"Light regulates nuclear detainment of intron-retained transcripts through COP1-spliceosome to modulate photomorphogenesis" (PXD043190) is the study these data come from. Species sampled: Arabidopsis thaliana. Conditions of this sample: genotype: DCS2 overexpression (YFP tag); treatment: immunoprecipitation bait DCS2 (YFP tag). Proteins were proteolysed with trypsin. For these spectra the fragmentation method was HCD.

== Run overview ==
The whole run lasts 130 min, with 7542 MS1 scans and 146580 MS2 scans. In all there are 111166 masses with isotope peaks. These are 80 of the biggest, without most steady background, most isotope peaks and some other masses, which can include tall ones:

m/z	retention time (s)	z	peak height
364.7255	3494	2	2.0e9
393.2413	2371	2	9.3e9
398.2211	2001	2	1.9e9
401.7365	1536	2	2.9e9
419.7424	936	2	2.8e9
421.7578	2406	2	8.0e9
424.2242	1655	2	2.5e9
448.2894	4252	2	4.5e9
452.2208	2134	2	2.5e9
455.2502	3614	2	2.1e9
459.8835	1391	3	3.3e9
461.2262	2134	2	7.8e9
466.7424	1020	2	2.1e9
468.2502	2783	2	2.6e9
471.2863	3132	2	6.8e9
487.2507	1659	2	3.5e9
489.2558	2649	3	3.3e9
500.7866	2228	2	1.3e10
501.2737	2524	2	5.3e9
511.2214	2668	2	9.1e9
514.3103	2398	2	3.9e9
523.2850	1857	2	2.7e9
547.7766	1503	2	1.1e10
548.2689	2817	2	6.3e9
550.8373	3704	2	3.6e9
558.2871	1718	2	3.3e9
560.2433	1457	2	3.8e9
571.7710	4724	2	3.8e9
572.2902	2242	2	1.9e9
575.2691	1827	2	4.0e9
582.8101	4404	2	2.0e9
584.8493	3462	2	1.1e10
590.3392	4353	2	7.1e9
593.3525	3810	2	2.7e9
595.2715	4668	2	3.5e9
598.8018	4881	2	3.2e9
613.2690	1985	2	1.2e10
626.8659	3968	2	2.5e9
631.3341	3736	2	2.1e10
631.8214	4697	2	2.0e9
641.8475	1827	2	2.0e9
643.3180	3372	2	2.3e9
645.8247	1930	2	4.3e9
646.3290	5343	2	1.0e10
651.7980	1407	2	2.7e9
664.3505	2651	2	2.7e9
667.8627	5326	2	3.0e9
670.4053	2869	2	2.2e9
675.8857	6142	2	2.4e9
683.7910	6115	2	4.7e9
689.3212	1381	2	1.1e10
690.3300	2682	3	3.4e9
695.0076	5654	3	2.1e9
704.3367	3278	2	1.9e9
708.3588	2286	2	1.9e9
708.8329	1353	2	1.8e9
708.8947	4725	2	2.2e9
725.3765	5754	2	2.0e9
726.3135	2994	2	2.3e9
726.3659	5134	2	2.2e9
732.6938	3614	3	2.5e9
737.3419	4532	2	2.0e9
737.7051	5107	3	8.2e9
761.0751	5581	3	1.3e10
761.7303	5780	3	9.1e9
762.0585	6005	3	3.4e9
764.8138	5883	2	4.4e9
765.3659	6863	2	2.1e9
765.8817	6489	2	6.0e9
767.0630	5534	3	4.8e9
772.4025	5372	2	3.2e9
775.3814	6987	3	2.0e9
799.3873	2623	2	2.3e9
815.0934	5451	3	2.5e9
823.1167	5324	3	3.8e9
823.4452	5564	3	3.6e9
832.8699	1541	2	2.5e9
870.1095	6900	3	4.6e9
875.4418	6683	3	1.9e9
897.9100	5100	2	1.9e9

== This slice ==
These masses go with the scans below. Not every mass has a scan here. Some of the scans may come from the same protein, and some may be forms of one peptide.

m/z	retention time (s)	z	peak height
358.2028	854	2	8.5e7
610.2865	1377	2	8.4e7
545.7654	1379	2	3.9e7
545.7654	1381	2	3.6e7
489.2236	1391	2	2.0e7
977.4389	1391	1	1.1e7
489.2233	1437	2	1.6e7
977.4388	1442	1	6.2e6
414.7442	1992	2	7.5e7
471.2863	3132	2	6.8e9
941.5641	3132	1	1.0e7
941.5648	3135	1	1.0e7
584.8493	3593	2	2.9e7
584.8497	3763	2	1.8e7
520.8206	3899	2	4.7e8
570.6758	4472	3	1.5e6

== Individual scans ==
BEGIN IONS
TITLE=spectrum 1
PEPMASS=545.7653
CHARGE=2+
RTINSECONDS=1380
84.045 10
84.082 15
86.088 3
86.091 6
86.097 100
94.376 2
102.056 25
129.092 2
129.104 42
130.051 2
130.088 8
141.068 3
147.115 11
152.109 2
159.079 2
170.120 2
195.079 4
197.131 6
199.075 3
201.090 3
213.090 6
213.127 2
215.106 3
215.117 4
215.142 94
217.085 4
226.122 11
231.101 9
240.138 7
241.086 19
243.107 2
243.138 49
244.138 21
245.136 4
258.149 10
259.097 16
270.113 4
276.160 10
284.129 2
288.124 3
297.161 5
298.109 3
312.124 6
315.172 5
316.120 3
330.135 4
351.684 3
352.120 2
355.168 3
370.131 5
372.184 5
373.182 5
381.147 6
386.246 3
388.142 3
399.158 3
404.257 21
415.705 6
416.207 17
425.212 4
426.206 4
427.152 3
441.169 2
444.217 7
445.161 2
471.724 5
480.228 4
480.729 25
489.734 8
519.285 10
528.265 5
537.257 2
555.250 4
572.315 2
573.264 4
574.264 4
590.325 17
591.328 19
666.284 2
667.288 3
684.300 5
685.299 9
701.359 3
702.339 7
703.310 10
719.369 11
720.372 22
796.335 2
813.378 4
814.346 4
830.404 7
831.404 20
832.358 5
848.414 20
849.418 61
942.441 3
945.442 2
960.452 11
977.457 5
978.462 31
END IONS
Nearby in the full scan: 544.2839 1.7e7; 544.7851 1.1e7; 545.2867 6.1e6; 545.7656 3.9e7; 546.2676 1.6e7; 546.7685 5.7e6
Top hit: LEEEADKEK
Estimated confidence: 99%
From: DEAD-box ATP-dependent RNA helicase 35 (RH35, Q9LU46)
Fragment annotation:
imm(E-H2O): 84.045
imm(K-NH3): 84.082
imm(L/I): 86.097
imm(E): 102.056
y_1-H2O: 129.104
y_1-NH3: 130.088
y_1: 147.115
a_2: 215.142
b_2: 243.138
y_2-H2O: 258.149
y_2: 276.160
int. EAD-H2O: 298.109
int. EEA-H2O: 312.124
int. ADK: 315.172
int. EAD: 316.120
int. EEA: 330.135
int. EEE-H2O: 370.131
b_3: 372.184
y_3-H2O: 386.246
int. EEE: 388.142
y_3: 404.257
y_7-H2O++: 415.705
int. EADK: 444.217
int. EEAD: 445.161
y_8-H2O++: 480.228
y_4: 519.285
y_5-H2O: 572.315
y_5: 590.325
y_6-H2O: 701.359
y_6-NH3: 702.339
y_6: 719.369
y_7-H2O: 830.404
y_7: 848.414
y_8: 977.457

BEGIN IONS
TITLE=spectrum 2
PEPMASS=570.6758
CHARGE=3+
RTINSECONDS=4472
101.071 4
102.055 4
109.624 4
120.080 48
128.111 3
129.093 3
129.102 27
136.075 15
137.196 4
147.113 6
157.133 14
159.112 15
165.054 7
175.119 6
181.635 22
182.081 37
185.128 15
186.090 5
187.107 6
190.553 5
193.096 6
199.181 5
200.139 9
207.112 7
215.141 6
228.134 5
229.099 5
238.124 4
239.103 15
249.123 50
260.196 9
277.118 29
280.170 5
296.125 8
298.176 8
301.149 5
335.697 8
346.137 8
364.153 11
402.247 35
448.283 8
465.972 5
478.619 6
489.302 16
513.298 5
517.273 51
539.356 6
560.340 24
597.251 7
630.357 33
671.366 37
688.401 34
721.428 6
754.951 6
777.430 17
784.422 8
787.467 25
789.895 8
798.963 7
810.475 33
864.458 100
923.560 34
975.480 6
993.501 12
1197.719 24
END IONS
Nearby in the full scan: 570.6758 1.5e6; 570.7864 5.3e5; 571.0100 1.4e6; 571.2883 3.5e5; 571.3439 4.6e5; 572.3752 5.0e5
Top hit: LAEAKPSLLVQATQLK
Estimated confidence: 99%
From: DEAD-box ATP-dependent RNA helicase 35 (RH35, Q9LU46)
Fragment annotation:
imm(Q): 101.071
imm(E): 102.055
y_1-H2O: 129.102
y_1: 147.113
a_2: 157.133
b_2: 185.128
y_2: 260.196
int. PSL: 298.176
int. QAT: 301.149
y_6-H2O++: 335.697
y_4: 489.302
b_5: 513.298
y_5: 560.340
y_6-NH3: 671.366
y_6: 688.401
y_7: 787.467
y_15++: 798.963
b_8: 810.475
b_9: 923.560
y_11: 1197.719

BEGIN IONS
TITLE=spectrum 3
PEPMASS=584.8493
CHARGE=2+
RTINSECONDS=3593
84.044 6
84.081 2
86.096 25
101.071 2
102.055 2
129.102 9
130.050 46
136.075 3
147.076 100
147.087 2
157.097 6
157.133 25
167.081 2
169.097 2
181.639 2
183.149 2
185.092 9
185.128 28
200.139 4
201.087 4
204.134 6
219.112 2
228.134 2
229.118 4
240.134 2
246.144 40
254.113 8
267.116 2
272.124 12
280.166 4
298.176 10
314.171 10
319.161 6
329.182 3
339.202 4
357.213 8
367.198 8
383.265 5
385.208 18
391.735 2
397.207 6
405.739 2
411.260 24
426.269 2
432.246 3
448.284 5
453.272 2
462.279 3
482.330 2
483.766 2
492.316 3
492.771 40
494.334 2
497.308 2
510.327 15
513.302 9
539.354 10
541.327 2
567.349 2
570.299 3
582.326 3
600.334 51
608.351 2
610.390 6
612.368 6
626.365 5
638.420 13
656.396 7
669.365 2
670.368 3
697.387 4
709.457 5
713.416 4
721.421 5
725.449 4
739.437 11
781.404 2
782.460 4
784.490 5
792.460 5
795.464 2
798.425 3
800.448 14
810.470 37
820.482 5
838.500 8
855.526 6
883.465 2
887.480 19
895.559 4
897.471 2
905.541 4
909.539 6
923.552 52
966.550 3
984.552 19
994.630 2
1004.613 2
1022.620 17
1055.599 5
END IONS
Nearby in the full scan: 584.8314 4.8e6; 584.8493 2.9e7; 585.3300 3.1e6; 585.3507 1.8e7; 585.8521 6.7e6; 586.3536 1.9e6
Compared with scan 2, this peptide measures about 541.32 Da lighter. Shared peaks include that scan's b_2, b_5, b_8 and b_9. Moved by the same mass: scan 2's y_6 to 147.076 (y_1 here), y_7 to 246.144 (y_2 here), y_11 to 656.396 (y_6 here).
Top hit: LAEAKPSLLVQ
Estimated confidence: 98%
From: DEAD-box ATP-dependent RNA helicase 35 (RH35, Q9LU46)
Fragment annotation:
imm(E-H2O): 84.044
imm(K-NH3): 84.081
imm(L/I): 86.096
imm(Q): 101.071
imm(E): 102.055
y_1-NH3: 130.050
y_1: 147.076
int. PS-CO: 157.097
a_2: 157.133
int. PS-H2O: 167.081
int. PS: 185.092
b_2: 185.128
int. AK: 200.139
int. AE: 201.087
y_2-H2O: 228.134
y_2-NH3: 229.118
y_2: 246.144
int. AEA-H2O: 254.113
int. AEA: 272.124
int. PSL-H2O: 280.166
int. PSL: 298.176
b_3: 314.171
int. EAK: 329.182
a_4: 357.213
b_4-H2O: 367.198
b_4: 385.208
b_8++: 405.739
int. PSLL: 411.260
int. KPSL: 426.269
b_9-H2O++: 453.272
b_9++: 462.279
int. PSLLV: 510.327
b_5: 513.302
y_6: 656.396
b_7: 697.387
y_7: 784.490
b_8-H2O: 792.460
b_8: 810.470
y_8-NH3: 838.500
y_8: 855.526
a_9: 895.559
b_9-H2O: 905.541
b_9: 923.552
a_10: 994.630
b_10-H2O: 1004.613
b_10: 1022.620
y_10: 1055.599

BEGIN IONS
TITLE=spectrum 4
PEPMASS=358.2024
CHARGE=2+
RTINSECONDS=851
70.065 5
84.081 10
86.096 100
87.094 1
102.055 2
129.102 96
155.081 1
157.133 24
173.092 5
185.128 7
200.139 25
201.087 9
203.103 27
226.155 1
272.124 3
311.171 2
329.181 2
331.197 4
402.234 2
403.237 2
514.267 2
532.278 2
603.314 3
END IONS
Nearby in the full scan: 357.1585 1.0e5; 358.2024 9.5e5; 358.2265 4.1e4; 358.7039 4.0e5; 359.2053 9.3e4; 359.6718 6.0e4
Compared with scan 3, the neutral mass is about 453.29 Da lighter. Recurring here: that scan's b_2. Shifted by that mass: scan 3's y_6 to 203.103 (y_2 here), y_7 to 331.197 (y_3 here), y_8 to 402.234 (y_4 here).
Top hit: LAEAKPS
Estimated confidence: 70%
From: DEAD-box ATP-dependent RNA helicase 35 (RH35, Q9LU46), if the peptide is right
Fragment annotation:
imm(P): 70.065
imm(K-NH3): 84.081
imm(L/I): 86.096
imm(E): 102.055
a_2: 157.133
int. AE-CO: 173.092
b_2: 185.128
int. AK: 200.139
int. AE: 201.087
y_2: 203.103
int. KP: 226.155
int. AEA: 272.124
int. EAK-H2O: 311.171
int. EAK: 329.181
y_3: 331.197
y_4: 402.234

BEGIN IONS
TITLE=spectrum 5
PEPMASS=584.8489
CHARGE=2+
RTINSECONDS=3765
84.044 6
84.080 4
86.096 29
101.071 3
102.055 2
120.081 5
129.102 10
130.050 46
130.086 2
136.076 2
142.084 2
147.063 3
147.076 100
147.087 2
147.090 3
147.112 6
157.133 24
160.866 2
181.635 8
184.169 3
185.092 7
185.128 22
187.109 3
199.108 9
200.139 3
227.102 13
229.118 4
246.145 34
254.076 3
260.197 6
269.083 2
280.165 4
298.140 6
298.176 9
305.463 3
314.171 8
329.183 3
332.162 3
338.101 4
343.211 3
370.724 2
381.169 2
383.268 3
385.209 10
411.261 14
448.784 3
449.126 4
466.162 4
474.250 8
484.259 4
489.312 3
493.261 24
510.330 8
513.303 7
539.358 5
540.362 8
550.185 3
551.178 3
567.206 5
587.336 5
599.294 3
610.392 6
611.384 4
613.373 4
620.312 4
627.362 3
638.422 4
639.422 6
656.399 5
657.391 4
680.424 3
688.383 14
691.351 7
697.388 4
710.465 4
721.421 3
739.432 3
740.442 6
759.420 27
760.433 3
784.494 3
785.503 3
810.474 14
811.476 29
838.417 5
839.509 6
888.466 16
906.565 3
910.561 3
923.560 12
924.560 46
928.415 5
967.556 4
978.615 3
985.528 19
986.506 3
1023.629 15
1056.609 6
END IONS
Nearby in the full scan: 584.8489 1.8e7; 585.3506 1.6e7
The same precursor as scan 3, but 3 min later. The peaks in common include scan 3's b_5, b_7, b_8, b_9, y_1, y_2, y_6 and y_7.
Top hit: LAEAKPSLLVQ
Estimated confidence: 99%
From: DEAD-box ATP-dependent RNA helicase 35 (RH35, Q9LU46)
Fragment annotation:
imm(E-H2O): 84.044
imm(K-NH3): 84.080
imm(L/I): 86.096
imm(Q): 101.071
imm(E): 102.055
y_1-NH3: 130.050
y_1: 147.076
a_2: 157.133
b_2: 185.128
y_2-NH3: 229.118
y_2: 246.145
int. PSL-H2O: 280.165
int. PSL: 298.176
b_3: 314.171
int. EAK: 329.183
b_4: 385.209
int. PSLL: 411.261
int. PSLLV: 510.330
b_5: 513.303
y_6: 656.399
b_7: 697.388
y_7: 784.494
b_8: 810.474
b_9: 923.560
y_9-NH3: 967.556

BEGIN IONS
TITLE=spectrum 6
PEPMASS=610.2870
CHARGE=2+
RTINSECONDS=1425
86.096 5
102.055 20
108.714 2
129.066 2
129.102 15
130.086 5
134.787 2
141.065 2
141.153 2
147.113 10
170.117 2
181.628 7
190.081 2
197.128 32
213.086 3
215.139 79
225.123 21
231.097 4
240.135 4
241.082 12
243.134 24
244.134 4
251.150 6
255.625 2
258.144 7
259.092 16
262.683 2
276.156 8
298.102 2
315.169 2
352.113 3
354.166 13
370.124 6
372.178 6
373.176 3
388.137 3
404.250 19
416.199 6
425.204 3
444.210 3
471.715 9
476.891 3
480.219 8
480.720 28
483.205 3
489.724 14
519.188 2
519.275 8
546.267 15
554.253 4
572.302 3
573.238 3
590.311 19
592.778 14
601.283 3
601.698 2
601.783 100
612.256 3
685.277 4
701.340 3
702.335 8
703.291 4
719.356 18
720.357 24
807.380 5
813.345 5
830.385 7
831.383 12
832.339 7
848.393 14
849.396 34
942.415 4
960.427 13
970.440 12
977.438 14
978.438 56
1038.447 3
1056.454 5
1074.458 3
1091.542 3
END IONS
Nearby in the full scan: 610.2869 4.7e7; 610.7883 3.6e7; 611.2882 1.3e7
Relative to scan 1, the neutral mass is about 129.04 Da heavier. The two peak together, so the shorter may have broken off the longer in the ion source. Shared peaks include scan 1's y_1, y_2, y_3, y_4, y_5, y_6 and y_8. Shifted by that mass: scan 1's b_2 to 372.178 (b_3 here).
Top hit: ELEEEADKEK
Estimated confidence: 99%
From: DEAD-box ATP-dependent RNA helicase 35 (RH35, Q9LU46)
Fragment annotation:
imm(L/I): 86.096
a_1: 102.055
y_1-H2O: 129.102
y_1-NH3: 130.086
y_1: 147.113
a_2: 215.139
b_2-H2O: 225.123
int. EE-CO: 231.097
int. EE-H2O: 241.082
b_2: 243.134
y_2-H2O: 258.144
int. EE: 259.092
y_2: 276.156
b_3-H2O: 354.166
int. EEE-H2O: 370.124
b_3: 372.178
int. EEE: 388.137
y_3: 404.250
int. EADK: 444.210
y_8-H2O++: 480.219
b_4-H2O: 483.205
y_4: 519.275
y_5-H2O: 572.302
y_5: 590.311
prec-H2O++: 601.283
prec-NH3++: 601.783
b_5-H2O: 612.256
y_6-H2O: 701.340
y_6-NH3: 702.335
y_6: 719.356
y_7-H2O: 830.385
y_7-NH3: 831.383
y_7: 848.393
y_8-NH3: 960.427
y_8: 977.438

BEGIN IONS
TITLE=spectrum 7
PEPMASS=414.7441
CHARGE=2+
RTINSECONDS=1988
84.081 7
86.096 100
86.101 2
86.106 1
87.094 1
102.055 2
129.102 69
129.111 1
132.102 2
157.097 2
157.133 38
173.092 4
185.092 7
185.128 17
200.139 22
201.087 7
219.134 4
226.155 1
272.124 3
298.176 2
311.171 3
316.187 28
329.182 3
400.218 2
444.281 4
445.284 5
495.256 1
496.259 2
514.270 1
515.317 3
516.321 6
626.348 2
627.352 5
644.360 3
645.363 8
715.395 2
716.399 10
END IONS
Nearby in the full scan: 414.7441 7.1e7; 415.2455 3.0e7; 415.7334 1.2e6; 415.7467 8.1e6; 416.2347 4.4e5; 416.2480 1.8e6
Relative to scan 5, this peptide measures about 340.21 Da lighter. Shared peaks include scan 5's b_2. Moved by the same mass: that scan's y_6 to 316.187 (y_3 here), y_7 to 444.281 (y_4 here).
Top hit: LAEAKPSL
Estimated confidence: 99%
From: DEAD-box ATP-dependent RNA helicase 35 (RH35, Q9LU46)
Fragment annotation:
imm(K-NH3): 84.081
imm(L/I): 86.096
imm(E): 102.055
y_1: 132.102
int. PS-CO: 157.097
a_2: 157.133
int. AE-CO: 173.092
int. PS: 185.092
b_2: 185.128
int. AK: 200.139
int. AE: 201.087
y_2: 219.134
int. KP: 226.155
int. AEA: 272.124
y_3-H2O: 298.176
int. EAK-H2O: 311.171
y_3: 316.187
int. EAK: 329.182
int. AEAK: 400.218
y_4: 444.281
y_5: 515.317
y_6-H2O: 626.348
y_6: 644.360
y_7: 715.395

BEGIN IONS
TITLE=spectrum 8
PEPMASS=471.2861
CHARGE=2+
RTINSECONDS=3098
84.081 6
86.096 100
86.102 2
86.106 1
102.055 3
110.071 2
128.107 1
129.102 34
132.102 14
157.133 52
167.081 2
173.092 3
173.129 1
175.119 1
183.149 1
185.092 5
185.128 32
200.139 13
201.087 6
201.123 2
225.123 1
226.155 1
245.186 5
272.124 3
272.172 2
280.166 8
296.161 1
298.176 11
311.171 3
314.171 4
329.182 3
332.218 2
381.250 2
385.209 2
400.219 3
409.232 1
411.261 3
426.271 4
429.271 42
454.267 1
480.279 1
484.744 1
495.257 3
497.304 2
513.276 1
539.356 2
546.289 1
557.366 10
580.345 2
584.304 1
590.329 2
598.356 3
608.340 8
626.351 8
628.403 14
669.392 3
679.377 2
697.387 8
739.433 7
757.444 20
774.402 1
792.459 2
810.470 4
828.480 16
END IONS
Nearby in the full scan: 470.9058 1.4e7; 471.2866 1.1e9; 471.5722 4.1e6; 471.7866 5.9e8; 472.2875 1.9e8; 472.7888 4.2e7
Relative to scan 7, this peptide measures about 113.08 Da heavier. Recurring here: that scan's b_2 and y_1. Moved by the same mass: that scan's y_2 to 332.218 (y_3 here), y_3 to 429.271 (y_4 here), y_4 to 557.366 (y_5 here), y_5 to 628.403 (y_6 here), y_6 to 757.444 (y_7 here).
Top hit: LAEAKPSLL
Estimated confidence: 99%
From: DEAD-box ATP-dependent RNA helicase 35 (RH35, Q9LU46)
Fragment annotation:
imm(K-NH3): 84.081
imm(L/I): 86.096
imm(E): 102.055
y_1: 132.102
a_2: 157.133
int. PS-H2O: 167.081
int. AE-CO: 173.092
int. SL-CO: 173.129
int. PS: 185.092
b_2: 185.128
int. AK: 200.139
int. AE: 201.087
int. SL: 201.123
int. KP: 226.155
y_2: 245.186
int. AEA: 272.124
int. PSL-H2O: 280.166
b_3-H2O: 296.161
int. PSL: 298.176
int. EAK-H2O: 311.171
b_3: 314.171
int. EAK: 329.182
y_3: 332.218
b_4: 385.209
int. AEAK: 400.219
y_4-H2O: 411.261
int. KPSL: 426.271
y_4: 429.271
y_5-H2O: 539.356
y_5: 557.366
y_6: 628.403
a_7: 669.392
b_7-H2O: 679.377
b_7: 697.387
y_7-H2O: 739.433
y_7: 757.444
b_8-H2O: 792.459
b_8: 810.470
y_8: 828.480

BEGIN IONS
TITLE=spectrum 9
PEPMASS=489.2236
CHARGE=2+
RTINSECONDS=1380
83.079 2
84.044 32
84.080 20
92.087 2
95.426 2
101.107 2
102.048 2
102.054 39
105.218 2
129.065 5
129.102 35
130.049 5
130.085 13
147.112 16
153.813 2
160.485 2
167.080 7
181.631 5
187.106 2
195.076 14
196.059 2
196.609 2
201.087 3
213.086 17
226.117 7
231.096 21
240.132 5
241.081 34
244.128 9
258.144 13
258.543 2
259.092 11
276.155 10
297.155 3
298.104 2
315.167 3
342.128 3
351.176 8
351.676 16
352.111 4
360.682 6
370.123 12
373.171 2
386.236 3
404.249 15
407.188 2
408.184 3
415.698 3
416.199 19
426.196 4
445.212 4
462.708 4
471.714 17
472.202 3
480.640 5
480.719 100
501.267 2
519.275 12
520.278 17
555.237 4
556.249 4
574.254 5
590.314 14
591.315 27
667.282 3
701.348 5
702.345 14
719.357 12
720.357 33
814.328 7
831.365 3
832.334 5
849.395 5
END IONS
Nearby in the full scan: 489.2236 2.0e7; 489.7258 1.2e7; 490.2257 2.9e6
Relative to scan 1, this peptide measures about 113.08 Da lighter. The peaks in common include scan 1's y_1, y_2, y_3, y_4, y_5 and y_6. Moved by the same mass: that scan's b_3 to 259.092 (b_2 here).
Top hit: EEEADKEK
Estimated confidence: 99%
From: DEAD-box ATP-dependent RNA helicase 35 (RH35, Q9LU46)
Fragment annotation:
imm(E-H2O): 84.044
imm(K-NH3): 84.080
imm(K): 101.107
a_1: 102.054
y_1-H2O: 129.102
y_1-NH3: 130.085
y_1: 147.112
int. EA: 201.087
a_2: 231.096
b_2-H2O: 241.081
int. DK: 244.128
y_2-H2O: 258.144
b_2: 259.092
y_2: 276.155
int. ADK: 315.167
y_6-H2O++: 351.176
b_3-H2O: 370.123
int. DKE: 373.171
y_3-H2O: 386.236
y_3: 404.249
y_7-H2O++: 415.698
y_4-H2O: 501.267
y_4: 519.275
y_5: 590.314
y_6-H2O: 701.348
y_6: 719.357
y_7-NH3: 831.365

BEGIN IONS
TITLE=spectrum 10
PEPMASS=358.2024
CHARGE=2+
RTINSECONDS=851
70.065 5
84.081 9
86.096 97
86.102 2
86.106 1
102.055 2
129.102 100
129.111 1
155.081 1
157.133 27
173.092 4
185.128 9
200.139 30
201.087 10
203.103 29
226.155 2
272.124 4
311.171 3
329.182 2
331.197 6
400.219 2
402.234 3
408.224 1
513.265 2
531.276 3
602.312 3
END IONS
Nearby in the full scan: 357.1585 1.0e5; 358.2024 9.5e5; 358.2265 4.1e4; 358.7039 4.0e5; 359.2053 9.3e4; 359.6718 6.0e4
Against scan 7, the neutral mass is about 113.08 Da lighter. The peaks in common include that scan's b_2. Shifted by that mass: that scan's y_3 to 203.103 (y_2 here), y_4 to 331.197 (y_3 here), y_5 to 402.234 (y_4 here), y_6 to 531.276 (y_5 here), y_7 to 602.312 (y_6 here).
Top hit: LAEAKPS
Estimated confidence: 99%
From: DEAD-box ATP-dependent RNA helicase 35 (RH35, Q9LU46)
Fragment annotation:
imm(P): 70.065
imm(K-NH3): 84.081
imm(L/I): 86.096
imm(E): 102.055
a_2: 157.133
int. AE-CO: 173.092
b_2: 185.128
int. AK: 200.139
int. AE: 201.087
y_2: 203.103
int. KP: 226.155
int. AEA: 272.124
int. EAK-H2O: 311.171
int. EAK: 329.182
y_3: 331.197
int. AEAK: 400.219
y_4: 402.234
y_5-H2O: 513.265
y_5: 531.276
y_6: 602.312

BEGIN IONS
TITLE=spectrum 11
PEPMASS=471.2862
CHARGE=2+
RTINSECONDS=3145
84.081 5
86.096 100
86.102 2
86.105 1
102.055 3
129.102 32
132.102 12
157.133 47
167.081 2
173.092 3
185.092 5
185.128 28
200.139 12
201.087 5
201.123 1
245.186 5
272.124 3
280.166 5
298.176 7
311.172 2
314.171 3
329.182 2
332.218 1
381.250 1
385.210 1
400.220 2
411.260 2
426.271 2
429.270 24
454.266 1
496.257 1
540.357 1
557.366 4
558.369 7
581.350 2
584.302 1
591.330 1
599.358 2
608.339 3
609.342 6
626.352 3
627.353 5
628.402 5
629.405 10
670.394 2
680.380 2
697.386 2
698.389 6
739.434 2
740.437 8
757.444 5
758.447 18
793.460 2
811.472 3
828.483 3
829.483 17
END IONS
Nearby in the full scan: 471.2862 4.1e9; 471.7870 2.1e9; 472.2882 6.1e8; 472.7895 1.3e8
The same precursor as scan 8. Shared peaks include scan 8's y_1, y_2, y_3, y_4, y_5, y_6, y_7 and y_8.
Top hit: LAEAKPSLL
Estimated confidence: 99%
From: DEAD-box ATP-dependent RNA helicase 35 (RH35, Q9LU46)
Fragment annotation:
imm(K-NH3): 84.081
imm(L/I): 86.096
imm(E): 102.055
y_1: 132.102
a_2: 157.133
int. PS-H2O: 167.081
int. AE-CO: 173.092
int. PS: 185.092
b_2: 185.128
int. AK: 200.139
int. AE: 201.087
int. SL: 201.123
y_2: 245.186
int. AEA: 272.124
int. PSL-H2O: 280.166
int. PSL: 298.176
int. EAK-H2O: 311.172
b_3: 314.171
int. EAK: 329.182
y_3: 332.218
b_4: 385.210
int. AEAK: 400.220
y_4-H2O: 411.260
int. KPSL: 426.271
y_4: 429.270
y_5: 557.366
y_6: 628.402
b_7: 697.386
y_7-H2O: 739.434
y_7: 757.444
y_8: 828.483

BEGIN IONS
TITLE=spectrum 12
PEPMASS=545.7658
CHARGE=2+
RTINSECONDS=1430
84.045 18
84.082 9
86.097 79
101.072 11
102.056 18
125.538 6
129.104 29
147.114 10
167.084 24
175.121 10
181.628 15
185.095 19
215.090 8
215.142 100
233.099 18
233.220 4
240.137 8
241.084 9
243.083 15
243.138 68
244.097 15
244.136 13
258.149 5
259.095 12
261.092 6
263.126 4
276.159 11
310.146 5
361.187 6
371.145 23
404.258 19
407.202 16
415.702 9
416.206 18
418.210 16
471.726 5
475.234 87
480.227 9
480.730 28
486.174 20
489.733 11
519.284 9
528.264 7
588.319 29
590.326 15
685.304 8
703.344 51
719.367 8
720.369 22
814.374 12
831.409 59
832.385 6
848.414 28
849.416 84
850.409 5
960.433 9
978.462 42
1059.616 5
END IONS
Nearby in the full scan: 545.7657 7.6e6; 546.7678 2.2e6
The same precursor as scan 1. Recurring here: scan 1's b_2, y_1, y_2, y_3, y_4, y_5, y_6 and y_7.
Top hit: LEEEADKEK
Estimated confidence: 99%
From: DEAD-box ATP-dependent RNA helicase 35 (RH35, Q9LU46)
Fragment annotation:
imm(E-H2O): 84.045
imm(K-NH3): 84.082
imm(L/I): 86.097
imm(E): 102.056
y_1-H2O: 129.104
y_1: 147.114
a_2: 215.142
b_2: 243.138
y_2-H2O: 258.149
y_2: 276.159
y_3: 404.258
y_7-H2O++: 415.702
y_8-H2O++: 480.227
y_4: 519.284
y_5: 590.326
y_6: 719.367
y_7: 848.414
y_8-NH3: 960.433

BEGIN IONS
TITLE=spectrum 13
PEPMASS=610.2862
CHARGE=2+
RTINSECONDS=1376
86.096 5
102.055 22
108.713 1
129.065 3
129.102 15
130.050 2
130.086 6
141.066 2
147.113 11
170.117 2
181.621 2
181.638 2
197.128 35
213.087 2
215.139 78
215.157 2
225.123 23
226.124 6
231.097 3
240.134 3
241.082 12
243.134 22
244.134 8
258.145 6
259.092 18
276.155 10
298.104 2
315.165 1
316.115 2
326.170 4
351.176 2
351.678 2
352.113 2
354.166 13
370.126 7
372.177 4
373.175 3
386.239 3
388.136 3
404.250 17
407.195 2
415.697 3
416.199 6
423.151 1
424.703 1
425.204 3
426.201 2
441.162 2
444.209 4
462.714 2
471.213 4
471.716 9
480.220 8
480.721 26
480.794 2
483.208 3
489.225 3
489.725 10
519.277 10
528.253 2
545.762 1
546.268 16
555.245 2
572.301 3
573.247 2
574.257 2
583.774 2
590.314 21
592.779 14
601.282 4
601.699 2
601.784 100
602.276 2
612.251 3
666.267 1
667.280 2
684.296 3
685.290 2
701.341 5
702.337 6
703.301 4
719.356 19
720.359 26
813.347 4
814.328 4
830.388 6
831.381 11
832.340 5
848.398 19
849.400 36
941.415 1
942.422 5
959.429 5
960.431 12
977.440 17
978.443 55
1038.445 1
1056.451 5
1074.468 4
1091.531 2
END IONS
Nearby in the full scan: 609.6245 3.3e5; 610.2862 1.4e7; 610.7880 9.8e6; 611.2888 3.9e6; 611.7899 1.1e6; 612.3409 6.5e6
Same precursor as scan 6. Recurring here: scan 6's y_1, y_2, y_3, y_4, y_5, y_6, y_7 and y_8.
Top hit: ELEEEADKEK
Estimated confidence: 99%
From: DEAD-box ATP-dependent RNA helicase 35 (RH35, Q9LU46)
Fragment annotation:
imm(L/I): 86.096
a_1: 102.055
y_1-H2O: 129.102
y_1-NH3: 130.086
y_1: 147.113
a_2: 215.139
b_2-H2O: 225.123
int. EE-CO: 231.097
int. EE-H2O: 241.082
b_2: 243.134
y_2-H2O: 258.145
int. EE: 259.092
y_2: 276.155
int. EAD-H2O: 298.104
int. ADK: 315.165
int. EAD: 316.115
y_6-H2O++: 351.176
b_3-H2O: 354.166
int. EEE-H2O: 370.126
b_3: 372.177
y_3-H2O: 386.239
int. EEE: 388.136
y_3: 404.250
y_7-H2O++: 415.697
y_7++: 424.703
int. EADK: 444.209
y_8-H2O++: 480.220
b_4-H2O: 483.208
y_8++: 489.225
y_4: 519.277
y_9++: 545.762
y_5-H2O: 572.301
y_5: 590.314
prec-H2O++: 601.282
b_5-H2O: 612.251
y_6-H2O: 701.341
y_6: 719.356
y_7-H2O: 830.388
y_7: 848.398
y_8-H2O: 959.429
y_8: 977.440

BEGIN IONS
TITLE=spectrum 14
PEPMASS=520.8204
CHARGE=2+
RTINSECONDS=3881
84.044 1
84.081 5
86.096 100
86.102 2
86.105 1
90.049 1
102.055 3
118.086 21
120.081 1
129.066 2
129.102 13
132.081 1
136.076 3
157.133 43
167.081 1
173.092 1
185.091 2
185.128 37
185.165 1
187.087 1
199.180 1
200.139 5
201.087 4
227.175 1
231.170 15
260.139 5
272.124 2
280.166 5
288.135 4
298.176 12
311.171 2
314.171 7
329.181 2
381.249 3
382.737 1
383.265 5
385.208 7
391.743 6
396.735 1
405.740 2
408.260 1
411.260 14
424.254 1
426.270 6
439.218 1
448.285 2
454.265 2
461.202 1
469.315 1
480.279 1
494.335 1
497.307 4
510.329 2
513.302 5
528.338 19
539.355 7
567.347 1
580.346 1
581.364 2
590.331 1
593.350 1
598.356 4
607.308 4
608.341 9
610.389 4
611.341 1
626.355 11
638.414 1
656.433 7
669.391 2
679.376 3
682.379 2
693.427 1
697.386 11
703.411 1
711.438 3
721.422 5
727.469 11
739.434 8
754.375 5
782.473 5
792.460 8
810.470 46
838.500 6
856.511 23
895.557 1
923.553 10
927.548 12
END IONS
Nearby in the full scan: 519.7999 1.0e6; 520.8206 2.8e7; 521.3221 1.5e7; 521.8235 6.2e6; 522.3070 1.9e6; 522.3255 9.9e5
Compared with scan 11, the neutral mass is about 99.07 Da heavier. The peaks in common include scan 11's b_2, b_3, b_4 and b_7. Shifted by that mass: scan 11's y_1 to 231.170 (y_2 here), y_4 to 528.338 (y_5 here), y_5 to 656.433 (y_6 here), y_6 to 727.469 (y_7 here), y_7 to 856.511 (y_8 here).
Top hit: LAEAKPSLLV
Estimated confidence: 99%
From: DEAD-box ATP-dependent RNA helicase 35 (RH35, Q9LU46)
Fragment annotation:
imm(E-H2O): 84.044
imm(K-NH3): 84.081
imm(L/I): 86.096
imm(E): 102.055
y_1: 118.086
a_2: 157.133
int. PS-H2O: 167.081
int. AE-CO: 173.092
int. PS: 185.091
b_2: 185.128
int. LL-CO: 199.180
int. AK: 200.139
int. AE: 201.087
int. LL: 227.175
y_2: 231.170
int. AEA: 272.124
int. PSL-H2O: 280.166
int. PSL: 298.176
int. EAK-H2O: 311.171
b_3: 314.171
int. EAK: 329.181
b_4: 385.208
b_8-H2O++: 396.735
b_8++: 405.740
int. PSLL: 411.260
int. KPSL: 426.270
y_5-H2O: 510.329
b_5: 513.302
y_5: 528.338
y_6: 656.433
a_7: 669.391
b_7-H2O: 679.376
b_7: 697.386
y_7: 727.469
a_8: 782.473
b_8-H2O: 792.460
b_8: 810.470
y_8-H2O: 838.500
y_8: 856.511
a_9: 895.557
b_9: 923.553
y_9: 927.548

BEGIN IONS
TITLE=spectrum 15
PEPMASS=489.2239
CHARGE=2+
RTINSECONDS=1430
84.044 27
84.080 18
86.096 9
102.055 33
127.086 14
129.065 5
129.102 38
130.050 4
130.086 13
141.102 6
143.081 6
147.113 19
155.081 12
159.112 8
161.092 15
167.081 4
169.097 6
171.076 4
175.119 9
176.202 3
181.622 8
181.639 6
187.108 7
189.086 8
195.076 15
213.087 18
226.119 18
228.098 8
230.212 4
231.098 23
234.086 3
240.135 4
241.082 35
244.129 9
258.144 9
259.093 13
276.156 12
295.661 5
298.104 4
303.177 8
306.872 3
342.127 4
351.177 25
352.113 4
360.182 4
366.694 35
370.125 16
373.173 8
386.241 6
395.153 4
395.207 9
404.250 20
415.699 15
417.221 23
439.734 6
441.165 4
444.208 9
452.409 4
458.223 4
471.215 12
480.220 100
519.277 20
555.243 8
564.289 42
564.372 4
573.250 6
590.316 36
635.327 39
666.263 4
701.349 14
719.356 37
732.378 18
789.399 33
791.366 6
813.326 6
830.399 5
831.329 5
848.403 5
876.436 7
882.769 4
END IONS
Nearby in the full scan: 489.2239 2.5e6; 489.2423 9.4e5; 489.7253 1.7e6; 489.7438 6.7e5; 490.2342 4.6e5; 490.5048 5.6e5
The same precursor as scan 9. Shared peaks include that scan's b_2, y_1, y_2, y_3, y_4, y_5 and y_6.
Top hit: EEEADKEK
Estimated confidence: 99%
From: DEAD-box ATP-dependent RNA helicase 35 (RH35, Q9LU46)
Fragment annotation:
imm(E-H2O): 84.044
imm(K-NH3): 84.080
a_1: 102.055
y_1-H2O: 129.102
y_1-NH3: 130.086
y_1: 147.113
a_2: 231.098
b_2-H2O: 241.082
int. DK: 244.129
y_2-H2O: 258.144
b_2: 259.093
y_2: 276.156
y_5++: 295.661
y_6-H2O++: 351.177
y_6++: 360.182
b_3-H2O: 370.125
int. DKE: 373.173
y_3-H2O: 386.241
y_3: 404.250
y_7-H2O++: 415.699
b_4-H2O: 441.165
int. EADK: 444.208
prec-H2O++: 480.220
y_4: 519.277
y_5: 590.316
y_6-H2O: 701.349
y_6: 719.356
b_7-H2O: 813.326
b_7: 831.329
y_7: 848.403

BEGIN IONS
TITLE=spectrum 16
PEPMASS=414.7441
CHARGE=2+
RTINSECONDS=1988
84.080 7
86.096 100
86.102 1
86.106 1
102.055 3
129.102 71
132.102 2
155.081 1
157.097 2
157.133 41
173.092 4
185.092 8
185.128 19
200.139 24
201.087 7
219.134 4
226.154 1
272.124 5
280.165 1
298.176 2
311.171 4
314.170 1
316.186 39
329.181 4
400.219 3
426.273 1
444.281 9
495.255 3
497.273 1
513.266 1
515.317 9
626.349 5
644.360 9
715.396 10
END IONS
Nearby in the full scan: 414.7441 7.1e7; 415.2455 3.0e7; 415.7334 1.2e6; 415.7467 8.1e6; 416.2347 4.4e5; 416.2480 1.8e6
The same precursor as scan 7 and at about the same time. Shared peaks include scan 7's b_2, y_1, y_2, y_3, y_4, y_5, y_6 and y_7.
Top hit: LAEAKPSL
Estimated confidence: 99%
From: DEAD-box ATP-dependent RNA helicase 35 (RH35, Q9LU46)
Fragment annotation:
imm(K-NH3): 84.080
imm(L/I): 86.096
imm(E): 102.055
y_1: 132.102
int. PS-CO: 157.097
a_2: 157.133
int. AE-CO: 173.092
int. PS: 185.092
b_2: 185.128
int. AK: 200.139
int. AE: 201.087
y_2: 219.134
int. KP: 226.154
int. AEA: 272.124
y_3-H2O: 298.176
int. EAK-H2O: 311.171
b_3: 314.170
y_3: 316.186
int. EAK: 329.181
int. AEAK: 400.219
y_4-H2O: 426.273
y_4: 444.281
y_5: 515.317
y_6-H2O: 626.349
y_6: 644.360
y_7: 715.396

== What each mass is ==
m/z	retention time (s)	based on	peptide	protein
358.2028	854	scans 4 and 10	LAEAKPS	RH35
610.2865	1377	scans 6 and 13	ELEEEADKEK	RH35
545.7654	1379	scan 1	LEEEADKEK	RH35
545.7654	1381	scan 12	LEEEADKEK	RH35
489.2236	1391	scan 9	EEEADKEK	RH35
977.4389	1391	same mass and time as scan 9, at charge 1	EEEADKEK	RH35
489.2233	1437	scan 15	EEEADKEK	RH35
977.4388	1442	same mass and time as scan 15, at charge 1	EEEADKEK	RH35
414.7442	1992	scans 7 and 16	LAEAKPSL	RH35
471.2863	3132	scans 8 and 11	LAEAKPSLL	RH35
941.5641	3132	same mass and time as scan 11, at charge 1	LAEAKPSLL	RH35
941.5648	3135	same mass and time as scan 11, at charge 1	LAEAKPSLL	RH35
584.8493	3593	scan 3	LAEAKPSLLVQ	RH35
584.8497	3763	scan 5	LAEAKPSLLVQ	RH35
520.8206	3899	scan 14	LAEAKPSLLV	RH35
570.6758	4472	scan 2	LAEAKPSLLVQATQLK	RH35

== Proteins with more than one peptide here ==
- Scans 1, 2, 3, 5, 6, 7, 8, 9, 10, 11, 12, 13, 14, 15 and 16: 9 peptides of DEAD-box ATP-dependent RNA helicase 35 (RH35, Q9LU46). These scans cover residues 37-62 of its 591 residues. Scan 4 may belong here too.